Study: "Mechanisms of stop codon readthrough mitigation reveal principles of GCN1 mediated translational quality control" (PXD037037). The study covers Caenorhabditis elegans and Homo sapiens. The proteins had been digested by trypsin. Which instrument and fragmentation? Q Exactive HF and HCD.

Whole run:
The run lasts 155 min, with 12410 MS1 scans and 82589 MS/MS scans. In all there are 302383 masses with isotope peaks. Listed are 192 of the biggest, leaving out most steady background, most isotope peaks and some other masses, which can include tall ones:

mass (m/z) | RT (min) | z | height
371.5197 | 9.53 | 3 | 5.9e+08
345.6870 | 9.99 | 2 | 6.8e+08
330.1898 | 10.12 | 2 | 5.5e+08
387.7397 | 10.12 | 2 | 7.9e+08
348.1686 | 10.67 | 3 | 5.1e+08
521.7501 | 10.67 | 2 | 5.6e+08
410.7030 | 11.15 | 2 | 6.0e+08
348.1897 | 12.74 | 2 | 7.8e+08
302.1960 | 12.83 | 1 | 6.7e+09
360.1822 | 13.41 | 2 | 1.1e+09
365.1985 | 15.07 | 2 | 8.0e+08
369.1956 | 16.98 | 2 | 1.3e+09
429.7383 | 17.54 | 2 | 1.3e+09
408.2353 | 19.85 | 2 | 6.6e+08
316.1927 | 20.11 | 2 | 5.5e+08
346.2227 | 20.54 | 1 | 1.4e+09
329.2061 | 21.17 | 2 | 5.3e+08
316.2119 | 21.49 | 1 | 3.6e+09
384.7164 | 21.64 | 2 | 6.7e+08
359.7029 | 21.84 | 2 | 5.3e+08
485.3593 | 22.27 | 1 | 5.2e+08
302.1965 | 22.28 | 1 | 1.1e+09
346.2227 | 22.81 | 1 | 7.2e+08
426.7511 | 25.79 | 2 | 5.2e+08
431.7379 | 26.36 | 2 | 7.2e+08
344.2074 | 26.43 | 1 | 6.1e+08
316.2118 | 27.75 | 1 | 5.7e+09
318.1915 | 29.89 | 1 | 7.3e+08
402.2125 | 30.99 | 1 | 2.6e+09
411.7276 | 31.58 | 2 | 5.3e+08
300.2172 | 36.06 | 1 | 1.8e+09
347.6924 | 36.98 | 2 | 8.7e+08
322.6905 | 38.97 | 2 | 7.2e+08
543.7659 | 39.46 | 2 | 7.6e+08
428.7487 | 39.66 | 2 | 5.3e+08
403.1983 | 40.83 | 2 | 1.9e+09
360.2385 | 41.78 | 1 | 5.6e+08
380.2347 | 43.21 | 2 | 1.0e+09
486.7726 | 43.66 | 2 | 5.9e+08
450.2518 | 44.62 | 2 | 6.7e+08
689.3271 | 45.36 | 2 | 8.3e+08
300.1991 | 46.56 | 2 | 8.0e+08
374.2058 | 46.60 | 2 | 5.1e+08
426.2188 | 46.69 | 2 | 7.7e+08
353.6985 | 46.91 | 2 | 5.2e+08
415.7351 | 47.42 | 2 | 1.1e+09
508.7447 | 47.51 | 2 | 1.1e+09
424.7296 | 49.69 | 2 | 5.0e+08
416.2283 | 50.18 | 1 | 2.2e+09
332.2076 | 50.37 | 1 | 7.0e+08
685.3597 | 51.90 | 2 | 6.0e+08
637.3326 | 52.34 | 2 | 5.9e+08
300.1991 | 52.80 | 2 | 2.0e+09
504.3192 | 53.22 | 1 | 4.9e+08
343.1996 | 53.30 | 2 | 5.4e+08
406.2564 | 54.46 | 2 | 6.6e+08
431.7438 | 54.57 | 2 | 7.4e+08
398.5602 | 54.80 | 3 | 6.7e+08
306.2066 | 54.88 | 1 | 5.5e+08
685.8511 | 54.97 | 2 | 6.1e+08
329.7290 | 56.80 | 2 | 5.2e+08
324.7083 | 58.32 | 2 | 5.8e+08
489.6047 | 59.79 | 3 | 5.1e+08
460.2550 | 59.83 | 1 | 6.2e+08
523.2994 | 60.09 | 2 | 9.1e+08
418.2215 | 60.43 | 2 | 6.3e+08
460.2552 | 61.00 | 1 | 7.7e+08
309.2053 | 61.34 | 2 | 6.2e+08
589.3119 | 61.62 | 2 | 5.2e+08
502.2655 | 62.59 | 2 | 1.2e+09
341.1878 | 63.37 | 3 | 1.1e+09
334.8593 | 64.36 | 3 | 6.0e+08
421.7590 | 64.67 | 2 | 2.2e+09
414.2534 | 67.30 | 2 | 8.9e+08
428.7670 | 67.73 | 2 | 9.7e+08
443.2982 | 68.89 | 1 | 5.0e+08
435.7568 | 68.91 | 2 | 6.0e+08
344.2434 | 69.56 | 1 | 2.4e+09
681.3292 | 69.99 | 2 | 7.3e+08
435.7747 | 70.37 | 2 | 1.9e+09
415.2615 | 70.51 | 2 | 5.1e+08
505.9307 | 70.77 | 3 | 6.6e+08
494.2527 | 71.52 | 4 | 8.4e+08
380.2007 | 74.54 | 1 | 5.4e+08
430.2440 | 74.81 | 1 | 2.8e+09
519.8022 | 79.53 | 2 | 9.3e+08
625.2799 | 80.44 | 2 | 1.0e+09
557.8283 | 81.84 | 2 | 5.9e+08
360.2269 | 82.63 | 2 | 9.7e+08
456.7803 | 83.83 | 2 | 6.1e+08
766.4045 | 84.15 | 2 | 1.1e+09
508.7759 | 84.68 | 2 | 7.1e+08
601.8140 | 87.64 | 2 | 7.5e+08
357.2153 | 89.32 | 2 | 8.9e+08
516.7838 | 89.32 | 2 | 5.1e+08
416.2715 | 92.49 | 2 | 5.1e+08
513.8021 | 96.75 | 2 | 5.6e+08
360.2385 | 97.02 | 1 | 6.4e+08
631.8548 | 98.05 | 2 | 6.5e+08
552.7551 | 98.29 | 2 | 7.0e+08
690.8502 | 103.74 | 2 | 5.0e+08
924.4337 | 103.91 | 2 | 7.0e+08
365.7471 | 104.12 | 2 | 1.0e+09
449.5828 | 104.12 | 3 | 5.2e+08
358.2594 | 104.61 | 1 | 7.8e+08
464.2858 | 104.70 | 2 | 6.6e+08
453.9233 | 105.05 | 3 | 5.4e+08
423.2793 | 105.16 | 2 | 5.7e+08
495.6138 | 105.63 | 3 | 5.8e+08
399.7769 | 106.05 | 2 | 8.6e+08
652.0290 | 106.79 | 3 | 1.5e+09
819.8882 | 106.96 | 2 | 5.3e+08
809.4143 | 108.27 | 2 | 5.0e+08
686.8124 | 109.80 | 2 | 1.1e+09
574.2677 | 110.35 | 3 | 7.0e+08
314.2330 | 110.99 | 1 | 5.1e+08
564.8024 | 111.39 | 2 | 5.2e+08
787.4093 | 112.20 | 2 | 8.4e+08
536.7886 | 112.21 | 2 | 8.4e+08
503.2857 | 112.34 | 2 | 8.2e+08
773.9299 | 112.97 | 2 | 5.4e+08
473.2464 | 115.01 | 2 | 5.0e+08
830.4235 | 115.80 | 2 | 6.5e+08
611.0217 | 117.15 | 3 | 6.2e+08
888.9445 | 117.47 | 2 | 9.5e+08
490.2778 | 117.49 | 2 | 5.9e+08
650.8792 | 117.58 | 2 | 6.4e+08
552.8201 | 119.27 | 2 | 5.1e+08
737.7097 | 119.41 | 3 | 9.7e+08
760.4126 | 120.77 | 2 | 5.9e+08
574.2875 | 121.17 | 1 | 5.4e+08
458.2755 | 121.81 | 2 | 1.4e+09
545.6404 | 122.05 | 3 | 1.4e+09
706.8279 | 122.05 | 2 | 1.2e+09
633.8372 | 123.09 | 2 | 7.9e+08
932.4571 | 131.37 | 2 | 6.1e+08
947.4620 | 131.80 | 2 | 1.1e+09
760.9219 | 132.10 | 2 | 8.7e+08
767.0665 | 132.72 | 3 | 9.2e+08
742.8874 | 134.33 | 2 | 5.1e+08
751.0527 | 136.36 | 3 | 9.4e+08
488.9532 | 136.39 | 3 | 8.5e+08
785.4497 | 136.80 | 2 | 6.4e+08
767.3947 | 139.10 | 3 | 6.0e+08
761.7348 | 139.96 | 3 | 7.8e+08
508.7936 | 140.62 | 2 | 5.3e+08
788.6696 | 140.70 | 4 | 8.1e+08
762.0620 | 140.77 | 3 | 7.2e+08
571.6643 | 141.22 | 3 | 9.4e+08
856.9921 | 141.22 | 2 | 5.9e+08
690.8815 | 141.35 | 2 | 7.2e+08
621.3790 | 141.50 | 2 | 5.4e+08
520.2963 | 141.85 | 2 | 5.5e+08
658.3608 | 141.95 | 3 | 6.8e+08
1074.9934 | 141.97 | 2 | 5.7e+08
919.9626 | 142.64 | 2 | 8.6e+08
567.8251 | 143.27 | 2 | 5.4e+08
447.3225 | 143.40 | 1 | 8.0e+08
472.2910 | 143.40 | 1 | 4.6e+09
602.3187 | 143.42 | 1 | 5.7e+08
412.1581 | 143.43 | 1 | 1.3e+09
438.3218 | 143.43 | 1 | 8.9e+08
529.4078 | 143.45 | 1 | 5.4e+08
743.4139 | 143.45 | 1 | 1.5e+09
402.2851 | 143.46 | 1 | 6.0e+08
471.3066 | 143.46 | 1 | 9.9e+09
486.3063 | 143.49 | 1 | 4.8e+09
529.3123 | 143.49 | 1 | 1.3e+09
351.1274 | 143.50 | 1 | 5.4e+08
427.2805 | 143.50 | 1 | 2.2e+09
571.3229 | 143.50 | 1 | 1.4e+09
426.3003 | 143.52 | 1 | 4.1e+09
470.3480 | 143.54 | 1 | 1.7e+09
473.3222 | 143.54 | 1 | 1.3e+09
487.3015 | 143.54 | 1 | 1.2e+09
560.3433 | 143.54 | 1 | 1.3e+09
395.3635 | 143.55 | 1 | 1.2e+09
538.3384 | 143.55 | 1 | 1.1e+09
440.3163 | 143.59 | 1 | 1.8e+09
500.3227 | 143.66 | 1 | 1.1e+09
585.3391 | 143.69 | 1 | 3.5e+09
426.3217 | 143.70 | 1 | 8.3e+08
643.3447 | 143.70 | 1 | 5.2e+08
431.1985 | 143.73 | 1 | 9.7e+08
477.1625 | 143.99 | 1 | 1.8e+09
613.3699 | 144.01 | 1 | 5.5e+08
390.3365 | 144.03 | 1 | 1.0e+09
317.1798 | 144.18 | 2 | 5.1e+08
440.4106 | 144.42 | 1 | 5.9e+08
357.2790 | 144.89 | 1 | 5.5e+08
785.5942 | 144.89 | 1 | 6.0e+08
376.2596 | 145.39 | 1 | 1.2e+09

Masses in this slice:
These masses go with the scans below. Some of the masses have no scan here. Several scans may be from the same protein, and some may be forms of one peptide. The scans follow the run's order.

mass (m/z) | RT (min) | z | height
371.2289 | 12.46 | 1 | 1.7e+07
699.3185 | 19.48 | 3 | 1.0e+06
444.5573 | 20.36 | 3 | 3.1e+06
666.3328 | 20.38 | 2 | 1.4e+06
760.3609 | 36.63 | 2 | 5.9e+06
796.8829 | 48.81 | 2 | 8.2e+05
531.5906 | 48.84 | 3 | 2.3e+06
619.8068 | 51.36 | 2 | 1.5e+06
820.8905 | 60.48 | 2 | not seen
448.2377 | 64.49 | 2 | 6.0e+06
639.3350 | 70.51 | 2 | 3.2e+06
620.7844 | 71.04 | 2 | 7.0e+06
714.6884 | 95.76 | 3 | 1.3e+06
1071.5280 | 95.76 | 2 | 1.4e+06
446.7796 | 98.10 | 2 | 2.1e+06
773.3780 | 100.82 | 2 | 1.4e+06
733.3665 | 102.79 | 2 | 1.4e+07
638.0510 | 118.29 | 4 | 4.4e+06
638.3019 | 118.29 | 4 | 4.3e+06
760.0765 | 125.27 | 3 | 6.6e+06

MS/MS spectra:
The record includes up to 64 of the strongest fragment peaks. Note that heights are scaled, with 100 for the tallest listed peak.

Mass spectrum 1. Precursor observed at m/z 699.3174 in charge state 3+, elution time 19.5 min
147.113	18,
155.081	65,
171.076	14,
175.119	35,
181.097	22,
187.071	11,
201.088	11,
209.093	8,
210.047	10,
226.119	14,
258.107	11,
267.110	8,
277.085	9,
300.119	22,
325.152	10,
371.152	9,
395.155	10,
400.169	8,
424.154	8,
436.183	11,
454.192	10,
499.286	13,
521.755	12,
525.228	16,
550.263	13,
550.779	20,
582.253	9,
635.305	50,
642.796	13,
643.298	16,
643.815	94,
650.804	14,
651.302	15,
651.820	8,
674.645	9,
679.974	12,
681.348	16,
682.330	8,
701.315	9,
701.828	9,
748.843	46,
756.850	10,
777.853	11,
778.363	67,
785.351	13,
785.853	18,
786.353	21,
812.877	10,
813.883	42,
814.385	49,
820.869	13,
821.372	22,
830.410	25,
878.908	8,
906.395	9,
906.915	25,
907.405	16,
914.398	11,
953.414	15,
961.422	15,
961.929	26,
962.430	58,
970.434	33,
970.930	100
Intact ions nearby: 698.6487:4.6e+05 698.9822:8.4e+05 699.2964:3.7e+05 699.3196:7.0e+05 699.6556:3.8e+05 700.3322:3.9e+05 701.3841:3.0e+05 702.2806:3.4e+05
Fragment ions:
175.119: y1 +R
830.410: y8
550.779: y11++ +GGR
643.815: y13++ +GE
778.363: y16++ +GPD
813.883: y17++ +A
906.915: y19++ +GE
171.076: b2 +GP[+15.9949]
961.422: b21++
635.305: y13-NH3++
226.119: int(AGP)
258.107: int(GEA)
300.119: int(P[+15.9949]GE)
525.228: int(P[+15.9949]GEAGP)
814.385: y17++ 13C
961.929: b21++ 13C
962.430: b21++ 13C2
Possible sequences:
* GP[+15.9949]P[+15.9949]GEAGPDGEGGRP[+15.9949]GQAGQTR, outside chance, 30%
* GPP[+15.9949]GEAGP[+15.9949]DGEGGRP[+15.9949]GQAGQTR, outside chance, 10%
The peaks do not settle the modification site.
Protein: Nematode cuticle collagen N-terminal domain-containing protein (col-179, O17642), if the peptide is right

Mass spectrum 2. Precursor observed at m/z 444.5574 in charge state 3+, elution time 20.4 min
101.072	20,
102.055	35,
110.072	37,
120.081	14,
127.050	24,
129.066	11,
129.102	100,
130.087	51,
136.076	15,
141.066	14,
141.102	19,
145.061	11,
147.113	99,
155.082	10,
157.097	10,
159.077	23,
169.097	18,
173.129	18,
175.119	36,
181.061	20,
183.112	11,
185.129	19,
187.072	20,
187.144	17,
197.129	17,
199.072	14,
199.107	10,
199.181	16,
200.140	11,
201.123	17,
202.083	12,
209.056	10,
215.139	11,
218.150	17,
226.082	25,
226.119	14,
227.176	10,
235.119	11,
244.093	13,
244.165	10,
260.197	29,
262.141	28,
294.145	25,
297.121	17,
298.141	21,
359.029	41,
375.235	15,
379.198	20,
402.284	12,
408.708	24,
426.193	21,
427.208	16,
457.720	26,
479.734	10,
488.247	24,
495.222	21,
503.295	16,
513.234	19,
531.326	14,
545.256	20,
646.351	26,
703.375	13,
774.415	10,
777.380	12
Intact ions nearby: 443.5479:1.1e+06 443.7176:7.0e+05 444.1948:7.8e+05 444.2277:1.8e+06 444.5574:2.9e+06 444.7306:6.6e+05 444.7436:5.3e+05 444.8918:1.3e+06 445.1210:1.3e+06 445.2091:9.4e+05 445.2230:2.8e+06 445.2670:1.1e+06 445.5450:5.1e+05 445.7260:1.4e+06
Fragment ions:
147.113: y1 +K
402.284: y3 +VR
531.326: y4 +E
646.351: y5 +D
774.415: y6 +Q
488.247: y8++ +SN
244.093: b2 +EN
129.102: y1-H2O
130.087: y1-NH3
379.198: y6-NH3++
479.734: y8-NH3++
226.082: b2-H2O
102.055: a1
101.072: imm Q
Possible sequences:
* ENLSNQDEVRK, secure, 99%
Protein: DNA polymerase V (CELE_K04C2.2, Q21210)

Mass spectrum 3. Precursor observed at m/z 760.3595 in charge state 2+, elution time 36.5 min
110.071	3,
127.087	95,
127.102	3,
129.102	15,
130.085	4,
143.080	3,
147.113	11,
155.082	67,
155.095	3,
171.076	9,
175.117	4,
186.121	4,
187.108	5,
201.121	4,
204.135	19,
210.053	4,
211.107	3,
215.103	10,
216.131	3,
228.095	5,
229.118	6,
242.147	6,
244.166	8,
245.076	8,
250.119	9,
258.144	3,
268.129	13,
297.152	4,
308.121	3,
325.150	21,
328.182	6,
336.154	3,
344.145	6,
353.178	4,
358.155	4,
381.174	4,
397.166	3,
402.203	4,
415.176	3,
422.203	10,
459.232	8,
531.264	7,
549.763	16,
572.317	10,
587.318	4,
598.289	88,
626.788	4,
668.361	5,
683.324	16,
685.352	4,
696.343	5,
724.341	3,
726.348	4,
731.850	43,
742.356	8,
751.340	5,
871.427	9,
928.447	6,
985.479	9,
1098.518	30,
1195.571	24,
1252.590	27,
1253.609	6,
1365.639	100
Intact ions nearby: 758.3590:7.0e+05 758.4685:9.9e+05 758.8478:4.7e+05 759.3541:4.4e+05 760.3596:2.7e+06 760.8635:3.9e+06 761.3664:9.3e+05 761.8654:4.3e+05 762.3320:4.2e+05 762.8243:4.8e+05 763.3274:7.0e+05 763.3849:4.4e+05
Fragment ions:
175.117: y1 +R
459.232: y5
572.317: y6 +L
871.427: y9 +P[+15.9949]GE
928.447: y10 +G
985.479: y11 +G
1098.518: y12 +P[+15.9949]
549.763: y12++
1195.571: y13 +P
598.289: y13++
1252.590: y14 +G
1365.639: y15 +P[+15.9949]
683.324: y15++
731.850: y16++ +P
155.082: b2 +GP
268.129: b3 +P[+15.9949]
325.150: b4 +G
422.203: b5 +P
250.119: b3-H2O
127.087: a2
143.080: int(P[+15.9949]G-CO)
171.076: int(P[+15.9949]G)
211.107: int(PP[+15.9949])
381.174: int(P[+15.9949]GPP[+15.9949])
Possible sequences:
* GPP[+15.9949]GPP[+15.9949]GGP[+15.9949]GELGGP[+15.9949]GR, favoured, 75%
Protein: Nematode cuticle collagen N-terminal domain-containing protein (col-179, O17642), if the peptide is right

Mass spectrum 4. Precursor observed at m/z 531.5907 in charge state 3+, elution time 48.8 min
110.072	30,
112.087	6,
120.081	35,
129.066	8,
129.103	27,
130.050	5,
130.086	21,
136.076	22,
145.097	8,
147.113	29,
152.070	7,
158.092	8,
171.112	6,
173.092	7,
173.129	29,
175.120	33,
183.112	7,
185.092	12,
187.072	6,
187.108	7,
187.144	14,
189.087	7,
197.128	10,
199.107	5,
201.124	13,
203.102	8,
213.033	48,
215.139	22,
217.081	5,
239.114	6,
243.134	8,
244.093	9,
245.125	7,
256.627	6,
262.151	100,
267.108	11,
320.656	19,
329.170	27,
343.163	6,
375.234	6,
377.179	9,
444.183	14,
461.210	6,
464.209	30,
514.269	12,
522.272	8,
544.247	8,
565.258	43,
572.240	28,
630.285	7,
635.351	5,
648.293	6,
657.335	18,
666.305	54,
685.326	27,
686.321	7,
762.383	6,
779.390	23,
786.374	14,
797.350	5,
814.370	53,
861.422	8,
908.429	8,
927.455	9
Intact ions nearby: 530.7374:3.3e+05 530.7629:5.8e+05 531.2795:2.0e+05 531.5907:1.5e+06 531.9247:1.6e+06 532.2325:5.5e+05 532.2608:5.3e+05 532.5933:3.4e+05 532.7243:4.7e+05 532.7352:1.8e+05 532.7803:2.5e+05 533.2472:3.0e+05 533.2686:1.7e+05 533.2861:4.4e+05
Fragment ions:
175.120: y1 +R
262.151: y2 +S
377.179: y3 +D
464.209: y4 +S
565.258: y5 +T
666.305: y6 +T
779.390: y7 +L
908.429: y8 +E
444.183: b4
572.240: b5 +Q
685.326: b6 +L
343.163: b6++
814.370: b7 +E
927.455: b8 +L
158.092: y1-NH3
245.125: y2-NH3
648.293: y6-H2O
797.350: b7-NH3
544.247: a5
657.335: a6
786.374: a7
185.092: int(TT-H2O)
187.144: int(LT-CO)
189.087: int(TS)
197.128: int(LT-H2O)
203.102: int(TT)
215.139: int(LT)
243.134: int(LE)
244.093: int(DQ)
112.087: imm R-NH3
Possible sequences:
* GDRDQLELTTSDSR, secure, 99%
Protein: Basement membrane proteoglycan (unc-52, Q06561)

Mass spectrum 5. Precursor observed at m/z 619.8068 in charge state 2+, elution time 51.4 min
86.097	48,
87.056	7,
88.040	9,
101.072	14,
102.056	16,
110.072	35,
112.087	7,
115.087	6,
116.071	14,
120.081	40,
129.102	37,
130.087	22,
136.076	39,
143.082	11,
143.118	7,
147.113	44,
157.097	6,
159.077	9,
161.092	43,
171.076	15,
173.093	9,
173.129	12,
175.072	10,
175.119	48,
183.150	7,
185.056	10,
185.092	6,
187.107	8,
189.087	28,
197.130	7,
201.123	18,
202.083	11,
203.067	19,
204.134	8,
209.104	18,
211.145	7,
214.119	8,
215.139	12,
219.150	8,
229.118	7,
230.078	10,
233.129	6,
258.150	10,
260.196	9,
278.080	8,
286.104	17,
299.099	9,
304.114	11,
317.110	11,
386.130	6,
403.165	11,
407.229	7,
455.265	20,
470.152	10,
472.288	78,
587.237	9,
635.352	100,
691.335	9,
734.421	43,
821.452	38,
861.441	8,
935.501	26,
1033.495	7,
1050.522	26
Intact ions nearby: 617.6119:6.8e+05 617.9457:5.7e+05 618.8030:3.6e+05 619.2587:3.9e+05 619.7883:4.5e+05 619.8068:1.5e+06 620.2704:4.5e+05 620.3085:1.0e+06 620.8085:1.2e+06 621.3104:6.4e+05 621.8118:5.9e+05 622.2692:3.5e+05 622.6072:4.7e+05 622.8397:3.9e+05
Fragment ions:
175.119: y1 +R
472.288: y4 +PTV
635.352: y5 +Y
734.421: y6 +V
821.452: y7 +S
935.501: y8 +N
1050.522: y9 +D
189.087: b2 +TS
304.114: b3 +D
455.265: y4-NH3
1033.495: y9-NH3
171.076: b2-H2O
286.104: b3-H2O
587.237: b6-NH3
161.092: a2
173.129: int(TV-CO)
175.072: int(SD-CO)
185.056: int(SD-H2O)
187.107: int(SV)
201.123: int(TV)
202.083: int(NS)
203.067: int(SD)
230.078: int(DN)
299.099: int(SDN-H2O)
317.110: int(SDN)
87.056: imm N
88.040: imm D
112.087: imm R-NH3
136.076: imm Y
Possible sequences:
* TSDNSVYPTVR, secure, 99%
Protein: Basement membrane proteoglycan (unc-52, Q06561)

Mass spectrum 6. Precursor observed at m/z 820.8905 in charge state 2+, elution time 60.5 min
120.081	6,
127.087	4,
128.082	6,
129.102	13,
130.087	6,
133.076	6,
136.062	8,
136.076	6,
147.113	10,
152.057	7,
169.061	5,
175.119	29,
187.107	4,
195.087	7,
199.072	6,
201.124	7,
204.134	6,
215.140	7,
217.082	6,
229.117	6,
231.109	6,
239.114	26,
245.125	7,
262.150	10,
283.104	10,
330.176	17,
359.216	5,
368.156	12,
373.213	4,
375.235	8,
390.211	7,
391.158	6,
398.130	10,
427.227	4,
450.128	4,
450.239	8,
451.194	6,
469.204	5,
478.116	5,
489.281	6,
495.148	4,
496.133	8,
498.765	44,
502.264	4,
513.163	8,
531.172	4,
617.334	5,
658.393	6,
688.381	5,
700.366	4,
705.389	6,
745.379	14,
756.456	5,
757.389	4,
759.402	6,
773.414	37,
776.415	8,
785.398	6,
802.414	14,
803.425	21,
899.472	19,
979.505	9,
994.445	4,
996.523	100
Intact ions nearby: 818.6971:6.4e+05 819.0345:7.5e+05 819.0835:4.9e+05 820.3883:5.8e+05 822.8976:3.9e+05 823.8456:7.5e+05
Fragment ions:
175.119: y1 +R
390.211: y4 +TGG
489.281: y5 +V
617.334: y6 +Q
688.381: y7 +A
802.414: y8 +N
899.472: y9 +P
450.239: y9++
996.523: y10 +P
498.765: y10++
531.172: b5
785.398: y8-NH3
979.505: y10-NH3
169.061: b2-H2O
283.104: b3-H2O
398.130: b4-H2O
513.163: b5-H2O
201.124: int(VT)
229.117: int(DL)
Possible sequences:
* EGNDDLPPNAQVTGGR at M+1, secure, 99%
Protein: Basement membrane proteoglycan (unc-52, Q06561)

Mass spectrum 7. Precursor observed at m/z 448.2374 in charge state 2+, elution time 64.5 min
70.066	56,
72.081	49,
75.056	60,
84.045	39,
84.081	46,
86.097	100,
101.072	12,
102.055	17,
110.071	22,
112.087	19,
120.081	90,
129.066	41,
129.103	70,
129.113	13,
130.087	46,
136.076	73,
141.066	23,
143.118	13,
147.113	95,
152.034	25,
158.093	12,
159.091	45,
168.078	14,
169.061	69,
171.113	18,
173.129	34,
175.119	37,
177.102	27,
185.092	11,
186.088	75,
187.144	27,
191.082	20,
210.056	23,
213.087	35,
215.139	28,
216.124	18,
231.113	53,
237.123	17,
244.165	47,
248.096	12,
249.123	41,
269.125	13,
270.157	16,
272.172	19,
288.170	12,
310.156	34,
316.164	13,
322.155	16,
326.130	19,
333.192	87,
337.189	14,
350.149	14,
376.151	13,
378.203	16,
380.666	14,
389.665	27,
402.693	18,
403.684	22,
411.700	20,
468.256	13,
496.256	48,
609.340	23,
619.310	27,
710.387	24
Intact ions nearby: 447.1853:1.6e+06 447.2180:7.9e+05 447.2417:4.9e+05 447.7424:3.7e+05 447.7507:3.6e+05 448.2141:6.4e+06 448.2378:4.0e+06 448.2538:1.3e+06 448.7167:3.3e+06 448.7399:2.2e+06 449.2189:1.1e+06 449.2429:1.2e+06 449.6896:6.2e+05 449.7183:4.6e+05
Fragment ions:
147.113: y1 +K
333.192: y2 +W
496.256: y3 +Y
609.340: y4 +L
710.387: y5 +T
186.088: b2 +GQ
129.103: y1-H2O
130.087: y1-NH3
316.164: y2-NH3
168.078: b2-H2O
169.061: b2-NH3
269.125: b3-H2O
158.093: a2
378.203: int(TLY)
84.045: imm Q-NH3
84.081: imm K-NH3
86.097: imm L/I
101.072: imm Q
136.076: imm Y
159.091: imm W
Possible sequences:
* GQTLYWK, secure, 99%
Protein: Basement membrane proteoglycan (unc-52, Q06561)

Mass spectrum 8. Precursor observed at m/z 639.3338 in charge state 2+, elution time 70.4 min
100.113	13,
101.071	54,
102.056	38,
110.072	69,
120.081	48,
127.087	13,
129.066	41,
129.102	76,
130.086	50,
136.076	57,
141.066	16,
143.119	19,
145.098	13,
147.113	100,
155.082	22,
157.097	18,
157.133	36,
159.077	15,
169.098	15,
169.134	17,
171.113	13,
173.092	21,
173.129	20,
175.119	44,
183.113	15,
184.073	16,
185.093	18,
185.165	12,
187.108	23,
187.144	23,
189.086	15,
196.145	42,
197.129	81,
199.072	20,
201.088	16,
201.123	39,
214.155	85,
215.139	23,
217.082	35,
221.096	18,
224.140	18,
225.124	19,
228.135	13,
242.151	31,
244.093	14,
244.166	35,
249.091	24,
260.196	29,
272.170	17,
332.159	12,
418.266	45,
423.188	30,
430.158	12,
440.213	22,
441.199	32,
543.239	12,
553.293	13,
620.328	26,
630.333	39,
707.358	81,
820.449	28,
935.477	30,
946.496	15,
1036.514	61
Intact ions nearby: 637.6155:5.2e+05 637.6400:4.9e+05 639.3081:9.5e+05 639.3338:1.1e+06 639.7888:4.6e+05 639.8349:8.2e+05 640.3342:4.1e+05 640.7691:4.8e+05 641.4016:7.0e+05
Fragment ions:
147.113: y1 +K
260.196: y2 +I
418.266: y4 +GT
620.328: y6 +SD
707.358: y7 +S
820.449: y8 +I
935.477: y9 +D
1036.514: y10 +T
242.151: b2 +QL
129.102: y1-H2O
130.086: y1-NH3
224.140: b2-H2O
225.124: b2-NH3
440.213: b4-H2O
441.199: b4-NH3
553.293: b5-H2O
101.071: a1
214.155: a2
630.333: parent-H2O++
Possible sequences:
* QLTDISSDGTIK, secure, 99%
Protein: EIF3k (CELE_T16G1.9, Q9U367)

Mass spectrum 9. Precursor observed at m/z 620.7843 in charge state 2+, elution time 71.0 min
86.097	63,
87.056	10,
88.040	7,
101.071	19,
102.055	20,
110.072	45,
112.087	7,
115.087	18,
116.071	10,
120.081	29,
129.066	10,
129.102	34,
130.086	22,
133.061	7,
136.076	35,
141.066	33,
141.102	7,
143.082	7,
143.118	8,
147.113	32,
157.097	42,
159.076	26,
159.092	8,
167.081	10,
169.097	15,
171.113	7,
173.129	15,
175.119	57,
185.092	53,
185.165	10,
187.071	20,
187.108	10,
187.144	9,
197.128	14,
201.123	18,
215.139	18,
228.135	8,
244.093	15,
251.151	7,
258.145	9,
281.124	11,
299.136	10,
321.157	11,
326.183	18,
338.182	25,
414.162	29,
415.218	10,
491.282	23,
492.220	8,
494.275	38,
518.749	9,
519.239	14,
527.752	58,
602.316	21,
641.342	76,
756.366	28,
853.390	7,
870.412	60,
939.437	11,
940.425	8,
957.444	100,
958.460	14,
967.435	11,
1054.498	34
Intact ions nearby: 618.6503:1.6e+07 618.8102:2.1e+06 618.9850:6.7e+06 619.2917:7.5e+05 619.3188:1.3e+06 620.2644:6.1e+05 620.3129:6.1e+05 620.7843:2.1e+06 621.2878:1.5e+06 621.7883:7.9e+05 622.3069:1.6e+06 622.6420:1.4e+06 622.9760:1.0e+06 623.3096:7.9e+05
Fragment ions:
175.119: y1 +R
338.182: y2 +Y
494.275: y4 +GV
641.342: y5 +F
756.366: y6 +D
870.412: y7 +N
957.444: y8 +S
1054.498: y9 +P
527.752: y9++
187.071: b2 +AD
321.157: y2-NH3
853.390: y7-NH3
939.437: y8-H2O
940.425: y8-NH3
518.749: y9-H2O++
519.239: y9-NH3++
159.076: a2
129.102: int(GV-CO)
157.097: int(GV)
167.081: int(PS-H2O)
185.092: int(PS)
281.124: int(PSN-H2O)
299.136: int(PSN)
414.162: int(DPSN)
87.056: imm N
88.040: imm D
112.087: imm R-NH3
120.081: imm F
136.076: imm Y
Possible sequences:
* ADPSNDFGVYR, secure, 99%
Protein: Basement membrane proteoglycan (unc-52, Q06561)

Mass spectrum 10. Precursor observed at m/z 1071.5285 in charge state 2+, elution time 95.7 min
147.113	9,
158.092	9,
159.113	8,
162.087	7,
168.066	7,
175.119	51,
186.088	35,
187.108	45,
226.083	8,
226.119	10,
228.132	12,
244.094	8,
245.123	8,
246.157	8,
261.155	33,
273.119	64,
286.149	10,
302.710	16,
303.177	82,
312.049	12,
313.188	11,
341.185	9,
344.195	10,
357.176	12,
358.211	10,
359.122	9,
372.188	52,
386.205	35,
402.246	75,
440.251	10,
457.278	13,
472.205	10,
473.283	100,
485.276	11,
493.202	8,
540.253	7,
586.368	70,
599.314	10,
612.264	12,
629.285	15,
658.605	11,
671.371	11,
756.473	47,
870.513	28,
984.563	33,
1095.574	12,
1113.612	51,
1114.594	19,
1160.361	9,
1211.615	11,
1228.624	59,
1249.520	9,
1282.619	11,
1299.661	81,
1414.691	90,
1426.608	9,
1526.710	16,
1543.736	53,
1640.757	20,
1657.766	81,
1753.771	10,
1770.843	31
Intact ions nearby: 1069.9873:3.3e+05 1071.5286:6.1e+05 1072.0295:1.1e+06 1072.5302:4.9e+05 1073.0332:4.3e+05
Fragment ions:
175.119: y1 +R
303.177: y2 +Q
402.246: y3 +V
473.283: y4 +A
586.368: y5 +L
756.473: y7 +GL
870.513: y8 +N
984.563: y9 +N
1113.612: y10 +E
1228.624: y11 +D
1299.661: y12 +A
1414.691: y13 +D
1543.736: y14 +E
1657.766: y15 +N
1770.843: y16 +L
187.108: b2 +VS
372.188: b4 +GQ
485.276: b5 +L
599.314: b6 +N
158.092: y1-NH3
286.149: y2-NH3
1211.615: y11-NH3
1526.710: y14-NH3
1640.757: y15-NH3
226.119: b3-H2O
159.113: a2
344.195: a4
457.278: a5
186.088: int(GQ)
226.083: int(NE-H2O)
228.132: int(LN)
244.094: int(NE)
273.119: int(SGQ)
357.176: int(LNE)
359.122: int(NED)
386.205: int(SGQL)
472.205: int(LNED)
Possible sequences:
* VSGQLNEDADENNGLLAVQR, secure, 99%
Protein: Basement membrane proteoglycan (unc-52, Q06561)

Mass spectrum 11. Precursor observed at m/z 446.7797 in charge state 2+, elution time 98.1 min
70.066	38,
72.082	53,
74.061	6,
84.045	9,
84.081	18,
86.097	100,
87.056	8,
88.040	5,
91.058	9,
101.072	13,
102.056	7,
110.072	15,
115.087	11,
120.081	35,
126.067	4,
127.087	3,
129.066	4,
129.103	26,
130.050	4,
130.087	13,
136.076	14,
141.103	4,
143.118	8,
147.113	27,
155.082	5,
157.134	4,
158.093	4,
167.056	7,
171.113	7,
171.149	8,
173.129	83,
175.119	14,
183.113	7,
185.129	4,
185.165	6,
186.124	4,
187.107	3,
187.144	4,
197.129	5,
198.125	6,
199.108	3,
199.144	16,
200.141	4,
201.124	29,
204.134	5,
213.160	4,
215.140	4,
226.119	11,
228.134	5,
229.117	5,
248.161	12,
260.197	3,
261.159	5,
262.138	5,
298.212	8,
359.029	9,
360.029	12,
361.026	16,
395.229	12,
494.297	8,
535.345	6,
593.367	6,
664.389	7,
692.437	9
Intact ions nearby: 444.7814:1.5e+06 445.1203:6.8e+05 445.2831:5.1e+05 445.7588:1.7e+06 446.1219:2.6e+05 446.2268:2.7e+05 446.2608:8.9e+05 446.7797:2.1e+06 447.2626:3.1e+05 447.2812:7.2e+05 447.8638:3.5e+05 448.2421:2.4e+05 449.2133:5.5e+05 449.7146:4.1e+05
Fragment ions:
147.113: y1 +K
248.161: y2 +T
395.229: y3 +F
494.297: y4 +V
593.367: y5 +V
692.437: y6 +V
201.124: b2 +SI
129.103: y1-H2O
130.087: y1-NH3
183.113: b2-H2O
173.129: a2
171.149: int(VV-CO)
185.165: int(IV-CO)
199.144: int(VV)
213.160: int(IV)
298.212: int(VVV)
72.082: imm V
74.061: imm T
84.081: imm K-NH3
86.097: imm L/I
120.081: imm F
Possible sequences:
* SIVVVFTK, secure, 99%
Protein: DNA polymerase V (CELE_K04C2.2, Q21210)

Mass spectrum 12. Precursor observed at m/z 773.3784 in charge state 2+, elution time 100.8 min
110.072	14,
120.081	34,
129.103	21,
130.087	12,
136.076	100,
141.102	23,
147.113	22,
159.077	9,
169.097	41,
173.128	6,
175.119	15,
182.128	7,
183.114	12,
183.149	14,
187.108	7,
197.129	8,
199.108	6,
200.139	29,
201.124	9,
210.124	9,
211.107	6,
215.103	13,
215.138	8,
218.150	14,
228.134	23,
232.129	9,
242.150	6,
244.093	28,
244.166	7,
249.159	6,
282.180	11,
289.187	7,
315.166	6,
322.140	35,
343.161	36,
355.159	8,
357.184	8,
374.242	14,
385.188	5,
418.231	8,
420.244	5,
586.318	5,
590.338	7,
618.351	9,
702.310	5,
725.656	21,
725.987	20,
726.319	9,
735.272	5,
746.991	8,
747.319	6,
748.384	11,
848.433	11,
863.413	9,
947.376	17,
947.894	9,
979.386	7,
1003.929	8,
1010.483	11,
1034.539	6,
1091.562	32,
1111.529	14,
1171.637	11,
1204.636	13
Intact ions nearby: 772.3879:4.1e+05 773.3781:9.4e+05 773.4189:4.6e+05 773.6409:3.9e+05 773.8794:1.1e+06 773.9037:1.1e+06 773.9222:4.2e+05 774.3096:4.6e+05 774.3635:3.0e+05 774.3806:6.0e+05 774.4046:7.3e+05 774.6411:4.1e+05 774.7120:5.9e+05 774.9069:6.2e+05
Fragment ions:
147.113: y1 +K
218.150: y2 +A
374.242: y4 +GV
748.384: y8
863.413: y9 +D
1010.483: y10 +F
1111.529: y11 +T
159.077: b2 +TG
322.140: b3 +Y
129.103: y1-H2O
130.087: y1-NH3
200.139: y2-H2O
201.124: y2-NH3
228.134: int(GVA)
343.161: int(DGVA)
120.081: imm F
136.076: imm Y
Possible sequences:
* TGYLTFDGTTDGVAK, secure, 99%
Protein: Basement membrane proteoglycan (unc-52, Q06561)

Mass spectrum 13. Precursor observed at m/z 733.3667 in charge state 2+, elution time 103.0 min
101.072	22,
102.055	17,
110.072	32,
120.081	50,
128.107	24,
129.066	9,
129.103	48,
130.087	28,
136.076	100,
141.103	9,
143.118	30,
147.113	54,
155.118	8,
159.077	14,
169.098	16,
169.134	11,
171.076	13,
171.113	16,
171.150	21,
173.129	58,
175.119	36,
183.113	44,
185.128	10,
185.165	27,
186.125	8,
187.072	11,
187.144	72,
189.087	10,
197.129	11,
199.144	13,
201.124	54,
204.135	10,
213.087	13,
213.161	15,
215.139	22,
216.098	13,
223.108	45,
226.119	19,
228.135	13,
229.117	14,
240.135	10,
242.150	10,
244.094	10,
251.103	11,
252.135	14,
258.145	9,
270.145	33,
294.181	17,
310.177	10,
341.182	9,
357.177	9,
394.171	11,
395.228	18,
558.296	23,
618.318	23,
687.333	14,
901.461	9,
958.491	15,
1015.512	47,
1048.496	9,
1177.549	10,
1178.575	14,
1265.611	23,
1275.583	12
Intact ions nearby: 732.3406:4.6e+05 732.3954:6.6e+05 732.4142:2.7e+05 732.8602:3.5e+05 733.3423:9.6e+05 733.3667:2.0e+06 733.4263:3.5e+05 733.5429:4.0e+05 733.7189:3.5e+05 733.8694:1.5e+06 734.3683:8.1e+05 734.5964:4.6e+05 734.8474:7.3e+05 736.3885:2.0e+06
Fragment ions:
147.113: y1 +K
294.181: y2 +F
395.228: y3 +T
558.296: y4 +Y
687.333: y5 +E
901.461: y7 +TL
958.491: y8 +G
1015.512: y9 +G
1178.575: y10 +Y
1265.611: y11 +S
201.124: b2 +VT
129.103: y1-H2O
130.087: y1-NH3
183.113: b2-H2O
270.145: b3-H2O
173.129: a2
159.077: int(GT)
171.076: int(TS-H2O)
187.144: int(TL-CO)
189.087: int(TS)
197.129: int(TL-H2O)
215.139: int(TL)
216.098: int(GGT)
223.108: int(SY-CO)
251.103: int(SY)
102.055: imm E
120.081: imm F
136.076: imm Y
Possible sequences:
* VTSYGGTLEYTFK, secure, 99%
Protein: Basement membrane proteoglycan (unc-52, Q06561)

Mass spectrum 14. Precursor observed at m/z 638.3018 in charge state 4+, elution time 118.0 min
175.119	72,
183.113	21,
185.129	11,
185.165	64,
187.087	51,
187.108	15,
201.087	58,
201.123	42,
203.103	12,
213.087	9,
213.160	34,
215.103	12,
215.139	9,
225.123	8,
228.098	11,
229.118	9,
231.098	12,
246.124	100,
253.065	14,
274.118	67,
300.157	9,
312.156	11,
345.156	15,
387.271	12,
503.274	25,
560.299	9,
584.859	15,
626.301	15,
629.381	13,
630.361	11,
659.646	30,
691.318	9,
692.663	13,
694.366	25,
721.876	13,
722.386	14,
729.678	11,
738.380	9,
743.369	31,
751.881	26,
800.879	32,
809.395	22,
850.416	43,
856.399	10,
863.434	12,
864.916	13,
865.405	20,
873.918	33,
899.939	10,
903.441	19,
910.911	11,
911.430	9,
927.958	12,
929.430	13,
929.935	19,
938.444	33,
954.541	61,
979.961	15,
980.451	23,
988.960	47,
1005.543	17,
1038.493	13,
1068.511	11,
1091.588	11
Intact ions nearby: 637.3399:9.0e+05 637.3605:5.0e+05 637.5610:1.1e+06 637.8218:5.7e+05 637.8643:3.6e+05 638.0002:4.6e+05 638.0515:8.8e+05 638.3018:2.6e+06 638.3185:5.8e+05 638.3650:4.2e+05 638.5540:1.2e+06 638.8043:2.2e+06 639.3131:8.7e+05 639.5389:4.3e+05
Fragment ions:
175.119: y1 +R
694.366: y11++
751.881: y12++ +D
809.395: y13++ +D
873.918: y14++ +E
938.444: y15++ +E
988.960: y16++ +T
659.646: y16+++
1038.493: y17++ +V
692.663: y17+++
274.118: b2 +SW
345.156: b3 +A
743.369: y12-NH3++
800.879: y13-NH3++
864.916: y14-H2O++
865.405: y14-NH3++
929.430: y15-H2O++
929.935: y15-NH3++
979.961: y16-H2O++
980.451: y16-NH3++
246.124: a2
183.113: int(VT-H2O)
185.129: int(LA)
201.087: int(AE)
201.123: int(VT)
203.103: int(TE-CO)
213.087: int(TE-H2O)
229.118: int(EV)
231.098: int(TE)
300.157: int(AEV)
Possible sequences:
* SWAEVTEEDDELASRLEEERR at M+1, secure, 99%
Protein: Histone RNA hairpin-binding protein (cdl-1, Q09599)

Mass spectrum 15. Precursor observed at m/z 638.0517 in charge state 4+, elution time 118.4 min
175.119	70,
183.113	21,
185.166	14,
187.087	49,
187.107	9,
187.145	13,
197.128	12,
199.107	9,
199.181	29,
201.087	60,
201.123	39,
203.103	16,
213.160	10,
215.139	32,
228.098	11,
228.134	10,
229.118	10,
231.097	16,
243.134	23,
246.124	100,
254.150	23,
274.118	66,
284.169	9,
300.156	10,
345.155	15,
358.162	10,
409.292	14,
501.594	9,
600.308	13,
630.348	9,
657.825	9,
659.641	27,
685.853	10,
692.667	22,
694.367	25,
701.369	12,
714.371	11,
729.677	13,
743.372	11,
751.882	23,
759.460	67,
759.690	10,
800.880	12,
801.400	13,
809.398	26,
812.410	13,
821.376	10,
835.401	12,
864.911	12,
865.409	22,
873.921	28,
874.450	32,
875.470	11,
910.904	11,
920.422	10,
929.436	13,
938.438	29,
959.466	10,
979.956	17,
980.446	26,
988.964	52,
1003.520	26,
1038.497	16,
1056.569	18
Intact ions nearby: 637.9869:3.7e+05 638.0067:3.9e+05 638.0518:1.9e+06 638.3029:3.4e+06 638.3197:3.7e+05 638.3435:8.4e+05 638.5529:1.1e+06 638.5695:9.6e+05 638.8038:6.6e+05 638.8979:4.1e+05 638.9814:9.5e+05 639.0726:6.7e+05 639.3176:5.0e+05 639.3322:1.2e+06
Fragment ions:
175.119: y1 +R
694.367: y11++
751.882: y12++ +D
501.594: y12+++
809.398: y13++ +D
873.921: y14++ +E
938.438: y15++ +E
988.964: y16++ +T
659.641: y16+++
1038.497: y17++ +V
692.667: y17+++
821.376: y20+++ +WAE
274.118: b2 +SW
345.155: b3 +A
1056.569: y8-H2O
685.853: y11-NH3++
743.372: y12-NH3++
800.880: y13-NH3++
864.911: y14-H2O++
865.409: y14-NH3++
929.436: y15-H2O++
979.956: y16-H2O++
980.446: y16-NH3++
246.124: a2
183.113: int(VT-H2O)
201.087: int(AE)
201.123: int(VT)
203.103: int(TE-CO)
215.139: int(EL-CO)
229.118: int(EV)
231.097: int(TE)
243.134: int(EL)
300.156: int(AEV)
358.162: int(DEL)
Possible sequences:
* SWAEVTEEDDELASRLEEERR, secure, 99%
Protein: Histone RNA hairpin-binding protein (cdl-1, Q09599)

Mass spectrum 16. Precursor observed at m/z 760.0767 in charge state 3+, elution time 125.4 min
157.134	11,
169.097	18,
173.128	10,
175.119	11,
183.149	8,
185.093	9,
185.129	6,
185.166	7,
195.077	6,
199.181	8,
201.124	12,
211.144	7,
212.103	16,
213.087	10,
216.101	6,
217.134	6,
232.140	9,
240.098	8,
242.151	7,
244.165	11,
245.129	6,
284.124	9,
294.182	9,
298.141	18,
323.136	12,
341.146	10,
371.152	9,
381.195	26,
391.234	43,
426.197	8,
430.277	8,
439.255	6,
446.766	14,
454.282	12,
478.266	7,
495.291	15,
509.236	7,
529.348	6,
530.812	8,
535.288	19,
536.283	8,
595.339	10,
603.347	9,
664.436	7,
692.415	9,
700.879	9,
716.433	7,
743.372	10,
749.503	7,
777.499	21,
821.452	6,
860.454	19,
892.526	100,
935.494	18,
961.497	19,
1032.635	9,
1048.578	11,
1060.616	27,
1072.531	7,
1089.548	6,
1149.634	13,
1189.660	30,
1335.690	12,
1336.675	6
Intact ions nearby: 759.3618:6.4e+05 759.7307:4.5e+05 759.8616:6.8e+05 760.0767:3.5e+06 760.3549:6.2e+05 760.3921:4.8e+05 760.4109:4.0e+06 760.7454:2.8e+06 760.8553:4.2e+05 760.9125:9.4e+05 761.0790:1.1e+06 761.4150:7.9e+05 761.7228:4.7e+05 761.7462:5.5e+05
Fragment ions:
294.182: y2 +FK
391.234: y3 +P
478.266: y4 +S
535.288: y5 +G
381.195: y7++ +PE
860.454: y8 +V
961.497: y9 +T
185.093: b2 +SP
454.282: b4 +IR
777.499: b7 +PII
892.526: b8 +D
446.766: b8++
495.291: b9++ +P
1060.616: b10 +A
530.812: b10++
1189.660: b11 +E
595.339: b11++
743.372: y7-H2O
1072.531: y10-NH3
536.283: y10-H2O++
700.879: b13-H2O++
935.494: b18-H2O++
749.503: a7
169.097: int(PA)
173.128: int(TV-CO)
183.149: int(PI-CO)
201.124: int(TV)
211.144: int(PI)
213.087: int(DP)
217.134: int(PF-CO)
245.129: int(PF)
284.124: int(DPA)
298.141: int(PAE)
426.197: int(PAEQ)
439.255: int(PIID)
Possible sequences:
* SPIRPIIDPAEQTVPEGSPFK, secure, 99%
Protein: Basement membrane proteoglycan (unc-52, Q06561)

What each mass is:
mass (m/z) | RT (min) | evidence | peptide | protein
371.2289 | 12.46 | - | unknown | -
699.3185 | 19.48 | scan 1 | GP[+15.9949]P[+15.9949]GEAGPDGEGGRP[+15.9949]GQAGQTR (only a guess) | col-179, if the peptide is right
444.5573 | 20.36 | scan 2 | ENLSNQDEVRK | DNA polymerase V (Q21210)
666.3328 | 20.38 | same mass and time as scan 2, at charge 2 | ENLSNQDEVRK | DNA polymerase V (Q21210)
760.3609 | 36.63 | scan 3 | GPP[+15.9949]GPP[+15.9949]GGP[+15.9949]GELGGP[+15.9949]GR (uncertain) | col-179, if the peptide is right
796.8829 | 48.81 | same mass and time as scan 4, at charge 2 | GDRDQLELTTSDSR | unc-52
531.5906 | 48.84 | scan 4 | GDRDQLELTTSDSR | unc-52
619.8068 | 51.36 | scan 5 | TSDNSVYPTVR | unc-52
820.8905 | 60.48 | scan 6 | EGNDDLPPNAQVTGGR at M+1 | unc-52
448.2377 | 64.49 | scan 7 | GQTLYWK | unc-52
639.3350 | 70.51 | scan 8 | QLTDISSDGTIK | EIF3k (Q9U367)
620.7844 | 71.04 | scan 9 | ADPSNDFGVYR | unc-52
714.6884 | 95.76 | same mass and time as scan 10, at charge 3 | VSGQLNEDADENNGLLAVQR | unc-52
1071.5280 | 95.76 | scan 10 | VSGQLNEDADENNGLLAVQR | unc-52
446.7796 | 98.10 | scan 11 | SIVVVFTK | DNA polymerase V (Q21210)
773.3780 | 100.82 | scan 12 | TGYLTFDGTTDGVAK | unc-52
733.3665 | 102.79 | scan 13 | VTSYGGTLEYTFK | unc-52
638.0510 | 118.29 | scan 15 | SWAEVTEEDDELASRLEEERR | cdl-1
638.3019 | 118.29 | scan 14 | SWAEVTEEDDELASRLEEERR at M+1 | cdl-1
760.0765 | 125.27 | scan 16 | SPIRPIIDPAEQTVPEGSPFK | unc-52

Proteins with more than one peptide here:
- Scans 2 and 11: 2 peptides of DNA polymerase V (CELE_K04C2.2, Q21210). These scans cover residues 293-300 and 382-392 of its 990 residues.
- Scans 4, 5, 6, 7, 9, 10, 12, 13 and 16: 9 peptides of Basement membrane proteoglycan (unc-52, Q06561). These scans cover residues 70-80, 483-497, 747-760, 786-792, 802-814, 1595-1615, 1633-1652, 2231-2241 and 2389-2404 of its 3375 residues.